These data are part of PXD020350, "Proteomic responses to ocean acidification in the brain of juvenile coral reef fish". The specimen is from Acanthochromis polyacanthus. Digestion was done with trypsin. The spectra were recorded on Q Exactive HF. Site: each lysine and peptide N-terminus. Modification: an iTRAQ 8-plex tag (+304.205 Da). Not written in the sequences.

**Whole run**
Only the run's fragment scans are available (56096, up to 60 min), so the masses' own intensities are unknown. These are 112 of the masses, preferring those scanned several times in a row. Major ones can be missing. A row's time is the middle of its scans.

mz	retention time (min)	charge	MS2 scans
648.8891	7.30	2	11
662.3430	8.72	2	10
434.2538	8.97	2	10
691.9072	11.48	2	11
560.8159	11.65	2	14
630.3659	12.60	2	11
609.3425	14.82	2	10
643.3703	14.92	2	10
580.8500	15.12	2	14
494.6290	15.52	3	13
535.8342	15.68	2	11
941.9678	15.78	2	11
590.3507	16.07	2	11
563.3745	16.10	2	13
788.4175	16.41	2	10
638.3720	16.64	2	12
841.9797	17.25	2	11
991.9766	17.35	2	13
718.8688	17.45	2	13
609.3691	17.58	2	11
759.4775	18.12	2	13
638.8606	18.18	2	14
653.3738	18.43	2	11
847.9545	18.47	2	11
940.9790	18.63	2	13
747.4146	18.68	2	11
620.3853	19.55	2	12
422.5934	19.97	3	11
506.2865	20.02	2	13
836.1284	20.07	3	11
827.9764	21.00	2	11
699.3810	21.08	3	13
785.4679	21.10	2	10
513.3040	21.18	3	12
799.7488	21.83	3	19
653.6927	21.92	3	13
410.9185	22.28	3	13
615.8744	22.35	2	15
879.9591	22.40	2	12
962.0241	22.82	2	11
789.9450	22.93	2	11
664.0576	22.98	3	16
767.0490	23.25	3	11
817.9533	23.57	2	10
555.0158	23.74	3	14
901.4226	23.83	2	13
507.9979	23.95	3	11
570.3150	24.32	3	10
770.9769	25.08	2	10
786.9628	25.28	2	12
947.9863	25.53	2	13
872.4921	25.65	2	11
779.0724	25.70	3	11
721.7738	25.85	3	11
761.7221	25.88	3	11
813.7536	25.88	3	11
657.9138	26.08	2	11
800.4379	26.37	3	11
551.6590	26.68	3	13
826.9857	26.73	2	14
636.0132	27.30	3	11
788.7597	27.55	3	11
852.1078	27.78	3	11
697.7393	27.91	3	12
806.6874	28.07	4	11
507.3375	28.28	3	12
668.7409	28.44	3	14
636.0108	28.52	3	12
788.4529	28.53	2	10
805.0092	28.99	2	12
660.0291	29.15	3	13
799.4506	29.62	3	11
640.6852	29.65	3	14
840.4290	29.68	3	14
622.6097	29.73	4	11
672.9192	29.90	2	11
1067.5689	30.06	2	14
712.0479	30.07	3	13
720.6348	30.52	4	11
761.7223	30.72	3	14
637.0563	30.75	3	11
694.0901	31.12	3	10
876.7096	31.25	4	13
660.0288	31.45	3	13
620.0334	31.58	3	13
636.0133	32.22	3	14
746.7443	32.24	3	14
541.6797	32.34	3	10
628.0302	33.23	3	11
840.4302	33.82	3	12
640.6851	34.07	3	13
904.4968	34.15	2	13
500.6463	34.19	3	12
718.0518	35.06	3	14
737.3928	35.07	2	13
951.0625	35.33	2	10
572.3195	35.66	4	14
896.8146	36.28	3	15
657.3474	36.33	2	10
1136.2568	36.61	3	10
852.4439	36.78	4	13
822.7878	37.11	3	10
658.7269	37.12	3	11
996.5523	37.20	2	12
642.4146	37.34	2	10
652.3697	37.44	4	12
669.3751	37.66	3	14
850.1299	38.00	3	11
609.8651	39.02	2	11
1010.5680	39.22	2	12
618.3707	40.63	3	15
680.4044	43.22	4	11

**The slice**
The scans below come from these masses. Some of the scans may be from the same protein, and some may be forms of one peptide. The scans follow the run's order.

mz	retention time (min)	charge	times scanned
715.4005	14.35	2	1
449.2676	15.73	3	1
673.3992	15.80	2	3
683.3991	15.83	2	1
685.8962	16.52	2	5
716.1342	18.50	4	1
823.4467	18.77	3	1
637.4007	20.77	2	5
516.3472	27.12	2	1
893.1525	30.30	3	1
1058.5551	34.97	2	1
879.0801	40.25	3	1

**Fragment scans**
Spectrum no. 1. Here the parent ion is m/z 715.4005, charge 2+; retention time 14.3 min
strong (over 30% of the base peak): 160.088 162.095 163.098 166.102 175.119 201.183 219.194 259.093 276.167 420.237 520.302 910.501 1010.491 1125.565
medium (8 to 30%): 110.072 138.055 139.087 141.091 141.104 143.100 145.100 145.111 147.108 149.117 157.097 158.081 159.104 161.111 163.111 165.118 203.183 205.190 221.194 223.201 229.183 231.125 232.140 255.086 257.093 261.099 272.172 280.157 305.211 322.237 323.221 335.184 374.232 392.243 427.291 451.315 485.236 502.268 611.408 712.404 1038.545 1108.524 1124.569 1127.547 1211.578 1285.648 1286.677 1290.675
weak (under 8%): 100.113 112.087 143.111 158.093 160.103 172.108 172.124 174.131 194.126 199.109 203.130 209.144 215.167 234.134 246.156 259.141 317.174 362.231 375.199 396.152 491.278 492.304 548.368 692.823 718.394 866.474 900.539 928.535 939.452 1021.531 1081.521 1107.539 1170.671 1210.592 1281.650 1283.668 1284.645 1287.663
Top hit: SQPTPLPETR (99%)
Protein: F-actin monooxygenase (A0A3Q1FD18)
Explained peaks: 276.167 [y2] | 910.501 [y8] | 175.119 [y1] | 520.302 [b2] | 392.243 [b1] | 305.211 [tag ion] | 502.268 [y4] | 485.236 [y4-NH3] | 1038.545 [y9] | 712.404 [y6] | 492.304 [a2] | 928.535 [b6] | 158.093 [y1-NH3] | 1021.531 [y9-NH3] | 112.087 [immonium R-NH3] | 718.394 [b4] | 259.141 [y2-NH3] | 900.539 [a6]

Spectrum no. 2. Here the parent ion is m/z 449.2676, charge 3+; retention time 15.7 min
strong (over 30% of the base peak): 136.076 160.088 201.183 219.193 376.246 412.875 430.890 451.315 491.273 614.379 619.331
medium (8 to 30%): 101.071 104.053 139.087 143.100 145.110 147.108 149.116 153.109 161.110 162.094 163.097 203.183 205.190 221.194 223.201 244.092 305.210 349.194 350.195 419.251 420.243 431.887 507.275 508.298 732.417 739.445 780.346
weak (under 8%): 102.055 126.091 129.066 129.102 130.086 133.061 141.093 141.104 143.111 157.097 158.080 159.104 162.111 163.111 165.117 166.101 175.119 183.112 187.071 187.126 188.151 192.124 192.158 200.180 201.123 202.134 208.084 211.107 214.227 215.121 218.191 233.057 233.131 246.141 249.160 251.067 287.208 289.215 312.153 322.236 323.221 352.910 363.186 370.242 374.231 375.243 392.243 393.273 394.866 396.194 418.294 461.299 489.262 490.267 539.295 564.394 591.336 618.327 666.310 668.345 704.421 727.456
Top hit: GEAGLYK (90%)
Protein: F-actin monooxygenase (A0A3Q1FD18)
Explained peaks: 136.076 [immonium Y] | 451.315 [y1] | 619.331 [b4] | 491.273 [b2] | 614.379 [y2] | 305.210 [tag ion] | 732.417 [b5] | 591.336 [a4] | 102.055 [immonium E] | 704.421 [a5] | 727.456 [y3]

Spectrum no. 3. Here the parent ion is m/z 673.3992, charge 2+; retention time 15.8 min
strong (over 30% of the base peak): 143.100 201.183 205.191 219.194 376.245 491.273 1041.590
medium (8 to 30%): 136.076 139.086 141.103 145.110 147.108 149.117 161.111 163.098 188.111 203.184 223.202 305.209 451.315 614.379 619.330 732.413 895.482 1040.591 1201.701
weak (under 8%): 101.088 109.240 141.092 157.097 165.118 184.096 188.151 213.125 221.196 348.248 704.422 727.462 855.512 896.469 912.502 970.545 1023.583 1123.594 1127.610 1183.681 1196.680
Same neutral mass as scan 2, in a different charge state and at about the same time. The peaks in common include that scan's b2, b4, b5, y1, y2 and y3.
Top hit: GEAGLYK (90%)
Protein: F-actin monooxygenase (A0A3Q1FD18)
Explained peaks: 491.273 [b2] | 451.315 [y1] | 619.330 [b4] | 732.413 [b5] | 305.209 [tag ion] | 614.379 [y2] | 895.482 [b6] | 136.076 [immonium Y] | 855.512 [y5] | 727.462 [y3] | 704.422 [a5]

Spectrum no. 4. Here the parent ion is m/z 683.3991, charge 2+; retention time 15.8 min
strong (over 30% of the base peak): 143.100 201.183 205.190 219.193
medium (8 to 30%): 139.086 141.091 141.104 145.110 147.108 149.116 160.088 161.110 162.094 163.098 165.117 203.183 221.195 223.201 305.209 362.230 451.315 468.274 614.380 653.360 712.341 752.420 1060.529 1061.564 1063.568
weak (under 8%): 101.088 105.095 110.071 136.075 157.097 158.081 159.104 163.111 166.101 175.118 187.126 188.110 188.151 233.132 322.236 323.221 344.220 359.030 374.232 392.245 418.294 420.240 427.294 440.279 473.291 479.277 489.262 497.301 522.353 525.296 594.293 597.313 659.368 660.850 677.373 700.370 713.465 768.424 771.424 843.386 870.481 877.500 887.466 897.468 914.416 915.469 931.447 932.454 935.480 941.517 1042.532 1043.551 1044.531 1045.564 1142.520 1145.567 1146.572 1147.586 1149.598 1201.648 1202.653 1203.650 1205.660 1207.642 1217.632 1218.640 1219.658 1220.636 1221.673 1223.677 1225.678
Top hit: DAPANAAK (25%); or DVHSTAK (10%); or another sequence or form (65%)
More than one peptide fits the precursor and some of the fragments.
Protein: Zinc finger protein 879-like (A0A3Q1EDT8), if the peptide is right
Explained peaks (best match): 451.315 [y1] | 305.209 [tag ion] | 915.469 [b7] | 659.368 [b4] | 897.468 [b7-H2O] | 522.353 [y2] | 420.240 [b1] | 392.245 [a1]

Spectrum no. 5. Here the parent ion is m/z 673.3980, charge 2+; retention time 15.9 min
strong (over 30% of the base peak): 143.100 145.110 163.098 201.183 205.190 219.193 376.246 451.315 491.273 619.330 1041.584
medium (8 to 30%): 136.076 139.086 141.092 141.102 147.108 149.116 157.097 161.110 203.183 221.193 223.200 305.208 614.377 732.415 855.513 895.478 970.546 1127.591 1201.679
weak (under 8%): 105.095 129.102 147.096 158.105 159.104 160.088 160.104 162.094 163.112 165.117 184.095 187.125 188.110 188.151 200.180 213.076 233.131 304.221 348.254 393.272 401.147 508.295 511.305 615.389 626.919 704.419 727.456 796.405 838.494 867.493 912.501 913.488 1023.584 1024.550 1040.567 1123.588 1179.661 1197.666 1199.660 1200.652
The same neutral mass as scan 2, at another charge and at about the same time. Shared peaks include that scan's b2, b4, b5, y1, y2 and y3.
Top hit: GEAGLYK (85%); or another sequence or form (15%)
Protein: F-actin monooxygenase (A0A3Q1FD18)
Explained peaks: 491.273 [b2] | 451.315 [y1] | 619.330 [b4] | 732.415 [b5] | 895.478 [b6] | 614.377 [y2] | 136.076 [immonium Y] | 855.513 [y5] | 838.494 [y5-NH3] | 704.419 [a5] | 727.456 [y3]

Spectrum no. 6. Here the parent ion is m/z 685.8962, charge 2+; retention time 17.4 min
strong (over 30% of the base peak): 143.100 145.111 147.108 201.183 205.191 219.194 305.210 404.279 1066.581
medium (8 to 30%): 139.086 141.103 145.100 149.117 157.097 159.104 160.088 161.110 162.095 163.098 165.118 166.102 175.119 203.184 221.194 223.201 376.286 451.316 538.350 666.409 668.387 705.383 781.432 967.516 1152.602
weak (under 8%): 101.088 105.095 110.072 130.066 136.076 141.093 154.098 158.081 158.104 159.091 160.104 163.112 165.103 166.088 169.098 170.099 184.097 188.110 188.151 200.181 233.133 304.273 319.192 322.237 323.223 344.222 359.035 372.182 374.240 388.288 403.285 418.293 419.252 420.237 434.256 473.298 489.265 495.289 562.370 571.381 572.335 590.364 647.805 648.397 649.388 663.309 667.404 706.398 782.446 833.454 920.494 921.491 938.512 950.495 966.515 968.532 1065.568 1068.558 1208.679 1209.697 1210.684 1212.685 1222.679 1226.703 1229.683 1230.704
Top hit: VWDGSAK (80%); or VWDGASK (5%); or another sequence or form (15%)
These differ by one swap of neighbours.
Protein: Furry homolog b (Drosophila) (A0A3Q1F8Z8), if the peptide is right
Explained peaks (best match): 404.279 [b1] | 305.210 [tag ion] | 451.316 [y1] | 967.516 [y6] | 705.383 [b3] | 666.409 [y4] | 376.286 [a1] | 781.432 [y5] | 649.388 [y4-NH3] | 590.364 [b2] | 648.397 [y4-H2O] | 562.370 [a2] | 159.091 [immonium W] | 920.494 [b6] | 950.495 [y6-NH3]

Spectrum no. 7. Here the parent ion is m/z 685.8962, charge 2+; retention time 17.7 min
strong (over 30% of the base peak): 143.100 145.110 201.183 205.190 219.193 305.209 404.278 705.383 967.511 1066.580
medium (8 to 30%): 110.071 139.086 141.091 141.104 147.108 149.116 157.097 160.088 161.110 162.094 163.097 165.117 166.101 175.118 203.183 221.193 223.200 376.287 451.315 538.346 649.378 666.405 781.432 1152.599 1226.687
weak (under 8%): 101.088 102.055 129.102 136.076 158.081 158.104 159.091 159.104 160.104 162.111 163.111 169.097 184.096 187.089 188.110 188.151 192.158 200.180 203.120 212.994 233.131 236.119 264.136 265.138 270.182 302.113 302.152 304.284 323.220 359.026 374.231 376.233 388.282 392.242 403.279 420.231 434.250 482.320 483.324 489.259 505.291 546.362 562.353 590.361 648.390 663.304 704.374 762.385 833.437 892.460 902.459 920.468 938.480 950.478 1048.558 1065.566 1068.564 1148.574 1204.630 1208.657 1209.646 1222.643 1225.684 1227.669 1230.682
Top hit: VWDGSAK (60%); or VWDGASK (15%); or another sequence or form (25%)
These differ by one swap of neighbours.
Protein: Furry homolog b (Drosophila) (A0A3Q1F8Z8), if the peptide is right
Explained peaks (best match): 404.278 [b1] | 305.209 [tag ion] | 967.511 [y6] | 705.383 [b3] | 451.315 [y1] | 666.405 [y4] | 376.287 [a1] | 781.432 [y5] | 649.378 [y4-NH3] | 590.361 [b2] | 920.468 [b6] | 648.390 [y4-H2O] | 950.478 [y6-NH3] | 902.459 [b6-H2O] | 159.091 [immonium W]

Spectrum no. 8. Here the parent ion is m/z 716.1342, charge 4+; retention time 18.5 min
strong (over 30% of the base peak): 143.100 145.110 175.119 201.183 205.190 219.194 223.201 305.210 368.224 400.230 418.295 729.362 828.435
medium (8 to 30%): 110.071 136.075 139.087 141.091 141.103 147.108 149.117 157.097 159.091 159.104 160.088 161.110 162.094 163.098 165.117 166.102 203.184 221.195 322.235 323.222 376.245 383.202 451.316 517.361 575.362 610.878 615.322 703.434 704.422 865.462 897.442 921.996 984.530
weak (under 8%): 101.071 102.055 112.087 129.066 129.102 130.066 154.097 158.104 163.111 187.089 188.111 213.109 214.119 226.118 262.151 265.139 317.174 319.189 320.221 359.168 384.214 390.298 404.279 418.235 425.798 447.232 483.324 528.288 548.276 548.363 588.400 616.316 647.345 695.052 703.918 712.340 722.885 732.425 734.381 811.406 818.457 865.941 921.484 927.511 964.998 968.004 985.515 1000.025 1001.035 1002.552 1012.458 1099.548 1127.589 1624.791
Top hit: IKGGGQAWGGNQDGVVNSQPGAR (99%)
Protein: Multifunctional fusion protein (A0A3Q1G6R5)
Explained peaks: 418.295 [b1] | 828.435 [y8] | 729.362 [y7] | 400.230 [y4] | 305.210 [tag ion] | 175.119 [y1] | 615.322 [y6] | 610.878 [b7²⁺] | 383.202 [y4-NH3] | 575.362 [b6²⁺] | 159.091 [immonium W] | 984.530 [y10] | 390.298 [a1] | 811.406 [y8-NH3] | 101.071 [immonium Q] | 732.425 [b9²⁺] | 712.340 [y7-NH3] | 528.288 [y5] | 968.004 [b14²⁺] | 425.798 [b2²⁺] | 927.511 [y9] | 112.087 [immonium R-NH3] | 703.918 [b8²⁺] | 1099.548 [y11] | 226.118 [int. PGA]

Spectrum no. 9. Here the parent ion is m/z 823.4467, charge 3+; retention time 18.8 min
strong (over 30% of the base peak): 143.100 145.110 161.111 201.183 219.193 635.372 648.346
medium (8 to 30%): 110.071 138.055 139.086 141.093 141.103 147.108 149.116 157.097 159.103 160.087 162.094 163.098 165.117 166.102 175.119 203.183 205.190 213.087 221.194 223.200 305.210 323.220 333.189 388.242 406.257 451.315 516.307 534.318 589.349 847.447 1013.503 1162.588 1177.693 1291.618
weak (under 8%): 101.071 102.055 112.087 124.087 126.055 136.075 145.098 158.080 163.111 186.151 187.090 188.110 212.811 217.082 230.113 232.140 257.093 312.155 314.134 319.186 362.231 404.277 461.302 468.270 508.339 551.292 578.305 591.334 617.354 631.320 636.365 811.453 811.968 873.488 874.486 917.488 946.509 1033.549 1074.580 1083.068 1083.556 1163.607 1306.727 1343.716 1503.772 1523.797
Top hit: TQTPDVSEEPKPAFTGR (99%)
Protein: F-actin monooxygenase (A0A3Q1FD18)
Explained peaks: 648.346 [y6] | 635.372 [b3] | 175.119 [y1] | 305.210 [tag ion] | 847.447 [b5] | 1177.693 [y8] | 534.318 [b2] | 406.257 [b1] | 589.349 [y8²⁺] | 1291.618 [b9] | 333.189 [y3] | 1162.588 [b8] | 516.307 [b2-H2O] | 102.055 [immonium E] | 946.509 [b6] | 617.354 [b3-H2O] | 232.140 [y2] | 312.155 [int. PDV] | 101.071 [immonium Q] | 811.453 [y12²⁺] | 1033.549 [b7] | 917.488 [y14²⁺] | 631.320 [y6-NH3] | 112.087 [immonium R-NH3] | 1306.727 [y9] | 551.292 [y5] | 314.134 [int. TPD]

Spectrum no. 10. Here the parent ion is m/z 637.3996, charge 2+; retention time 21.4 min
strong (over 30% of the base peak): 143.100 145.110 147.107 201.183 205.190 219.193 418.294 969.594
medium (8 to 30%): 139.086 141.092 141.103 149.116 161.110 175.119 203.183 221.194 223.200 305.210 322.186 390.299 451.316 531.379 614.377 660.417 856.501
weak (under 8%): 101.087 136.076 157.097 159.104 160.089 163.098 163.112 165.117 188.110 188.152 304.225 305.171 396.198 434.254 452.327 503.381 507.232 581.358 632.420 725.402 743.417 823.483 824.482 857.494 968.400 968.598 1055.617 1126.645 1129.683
Top hit: no confident match

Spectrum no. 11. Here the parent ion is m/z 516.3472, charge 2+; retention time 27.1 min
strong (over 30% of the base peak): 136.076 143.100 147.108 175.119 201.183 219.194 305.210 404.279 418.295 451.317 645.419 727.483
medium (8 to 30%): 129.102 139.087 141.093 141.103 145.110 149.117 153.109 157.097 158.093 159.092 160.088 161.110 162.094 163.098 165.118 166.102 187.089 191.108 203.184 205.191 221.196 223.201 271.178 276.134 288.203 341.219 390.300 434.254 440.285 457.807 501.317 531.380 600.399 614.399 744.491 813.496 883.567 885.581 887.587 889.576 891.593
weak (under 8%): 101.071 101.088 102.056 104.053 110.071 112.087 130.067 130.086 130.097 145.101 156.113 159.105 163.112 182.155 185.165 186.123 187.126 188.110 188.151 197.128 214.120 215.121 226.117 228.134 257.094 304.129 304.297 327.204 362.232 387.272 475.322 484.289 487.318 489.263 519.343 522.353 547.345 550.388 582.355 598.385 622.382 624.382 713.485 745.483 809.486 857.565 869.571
Top hit: none found

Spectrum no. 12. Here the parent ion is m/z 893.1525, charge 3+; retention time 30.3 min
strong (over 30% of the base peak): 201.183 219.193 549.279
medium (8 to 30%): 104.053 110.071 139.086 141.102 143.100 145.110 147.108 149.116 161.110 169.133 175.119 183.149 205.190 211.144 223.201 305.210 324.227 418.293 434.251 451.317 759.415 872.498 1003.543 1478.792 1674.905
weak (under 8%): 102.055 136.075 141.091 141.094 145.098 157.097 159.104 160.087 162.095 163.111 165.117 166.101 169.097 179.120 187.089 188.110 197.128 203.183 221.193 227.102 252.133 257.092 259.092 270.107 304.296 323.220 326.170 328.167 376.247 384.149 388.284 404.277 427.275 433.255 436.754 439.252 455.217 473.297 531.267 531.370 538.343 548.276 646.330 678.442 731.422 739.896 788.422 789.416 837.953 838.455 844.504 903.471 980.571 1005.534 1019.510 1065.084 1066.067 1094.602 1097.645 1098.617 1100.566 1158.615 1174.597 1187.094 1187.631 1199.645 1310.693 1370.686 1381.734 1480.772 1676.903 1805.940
Top hit: EDPLIMPVPASENPFREK (99%)
Protein: Guanine nucleotide-binding protein subunit gamma (A0A3Q1EX15)
Explained peaks: 549.279 [b2] | 434.251 [b1] | 759.415 [b4] | 872.498 [b5] | 451.317 [y1] | 1478.792 [y10] | 324.227 [int. PLI] | 305.210 [tag ion] | 1674.905 [y12] | 1003.543 [b6] | 104.053 [immonium M] | 739.896 [y10²⁺] | 326.170 [int. DPL] | 980.571 [y5] | 1065.084 [y16²⁺] | 646.330 [b3] | 1805.940 [y13] | 328.167 [int. MPV] | 1199.645 [b8] | 1094.602 [y6] | 731.422 [a4] | 1310.693 [y8] | 903.471 [y13²⁺] | 439.252 [int. DPLI] | 531.267 [b2-H2O] | 844.504 [a5] | 837.953 [y12²⁺] | 1381.734 [y9] | 789.416 [y11²⁺] | 433.255 [y4-H2O²⁺] | 102.055 [immonium E]

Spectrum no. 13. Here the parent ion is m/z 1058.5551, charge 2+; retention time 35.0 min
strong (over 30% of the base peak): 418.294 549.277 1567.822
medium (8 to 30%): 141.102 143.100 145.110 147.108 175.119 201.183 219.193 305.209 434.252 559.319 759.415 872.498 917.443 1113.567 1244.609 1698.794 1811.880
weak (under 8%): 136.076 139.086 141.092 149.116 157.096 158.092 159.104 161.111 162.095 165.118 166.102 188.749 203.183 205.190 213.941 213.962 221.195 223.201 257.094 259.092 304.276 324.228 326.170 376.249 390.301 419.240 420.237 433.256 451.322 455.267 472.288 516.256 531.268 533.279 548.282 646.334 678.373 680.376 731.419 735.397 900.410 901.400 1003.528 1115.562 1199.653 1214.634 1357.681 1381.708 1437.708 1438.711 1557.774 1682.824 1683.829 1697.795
Compared with scan 12, this peptide measures about 561.34 Da lighter. Shared peaks include that scan's b1, b2, b3, b4, b5, b6 and b8. Shifted by that mass: that scan's y5 to 419.240 (y3 here), y10 to 917.443 (y8 here), y12 to 1113.567 (y10 here), y13 to 1244.609 (y11 here).
Top hit: EDPLIMPVPASENPFR (99%)
Protein: Guanine nucleotide-binding protein subunit gamma (A0A3Q1EX15)
Explained peaks: 549.277 [b2] | 1567.822 [y14] | 434.252 [b1] | 1113.567 [y10] | 175.119 [y1] | 1244.609 [y11] | 305.209 [tag ion] | 917.443 [y8] | 759.415 [b4] | 872.498 [b5] | 533.279 [y4] | 1357.681 [y12] | 1003.528 [b6] | 731.419 [a4] | 548.282 [y10-H2O²⁺] | 516.256 [y4-NH3] | 1683.829 [y15 M+1] | 419.240 [y3] | 1682.824 [y15] | 900.410 [y8-NH3] | 1199.653 [b8] | 646.334 [b3] | 531.268 [b2-H2O] | 324.228 [int. PLI] | 158.092 [y1-NH3] | 455.267 [int. PLIM] | 326.170 [int. DPL]
Further peaks fit a co-eluting peptide: IMEGPAFNYLDSPVTR, charge 2, m/z 1057.55; its peaks: 472.288 [y4] | 559.319 [y5] | 678.373 [b3] | 735.397 [b4]

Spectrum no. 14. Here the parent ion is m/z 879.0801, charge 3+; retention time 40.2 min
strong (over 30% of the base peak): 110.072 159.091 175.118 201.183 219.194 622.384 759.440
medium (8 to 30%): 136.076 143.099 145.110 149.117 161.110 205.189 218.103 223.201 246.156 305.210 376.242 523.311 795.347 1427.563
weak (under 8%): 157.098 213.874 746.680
Top hit: no confident match

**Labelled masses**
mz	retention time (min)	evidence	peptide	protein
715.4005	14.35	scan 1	SQPTPLPETR	F-actin monooxygenase (A0A3Q1FD18)
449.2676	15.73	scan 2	GEAGLYK	F-actin monooxygenase (A0A3Q1FD18)
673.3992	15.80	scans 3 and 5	GEAGLYK	F-actin monooxygenase (A0A3Q1FD18)
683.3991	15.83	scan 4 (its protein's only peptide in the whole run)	DAPANAAK (only a guess)	Zinc finger protein 879-like (A0A3Q1EDT8), if the peptide is right (rests on one peptide)
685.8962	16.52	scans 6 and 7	VWDGSAK (uncertain)	Furry homolog b (Drosophila) (A0A3Q1F8Z8), if the peptide is right
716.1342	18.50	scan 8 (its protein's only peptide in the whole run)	IKGGGQAWGGNQDGVVNSQPGAR	Multifunctional fusion protein (A0A3Q1G6R5) (rests on one peptide)
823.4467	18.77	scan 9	TQTPDVSEEPKPAFTGR	F-actin monooxygenase (A0A3Q1FD18)
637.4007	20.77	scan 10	not assigned	-
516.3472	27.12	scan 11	not assigned	-
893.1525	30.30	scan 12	EDPLIMPVPASENPFREK	Guanine nucleotide-binding protein subunit gamma (A0A3Q1EX15)
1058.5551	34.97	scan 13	EDPLIMPVPASENPFR	Guanine nucleotide-binding protein subunit gamma (A0A3Q1EX15)
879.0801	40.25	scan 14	not assigned	-

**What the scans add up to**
- Scans 1, 2, 3, 5 and 9: 3 peptides of F-actin monooxygenase (A0A3Q1FD18). These scans cover residues 1371-1380, 1508-1524 and 2048-2054 of its 2203 residues.
- Scans 12 and 13: 2 peptides of Guanine nucleotide-binding protein subunit gamma (A0A3Q1EX15). These scans cover residues 51-68 of its 75 residues.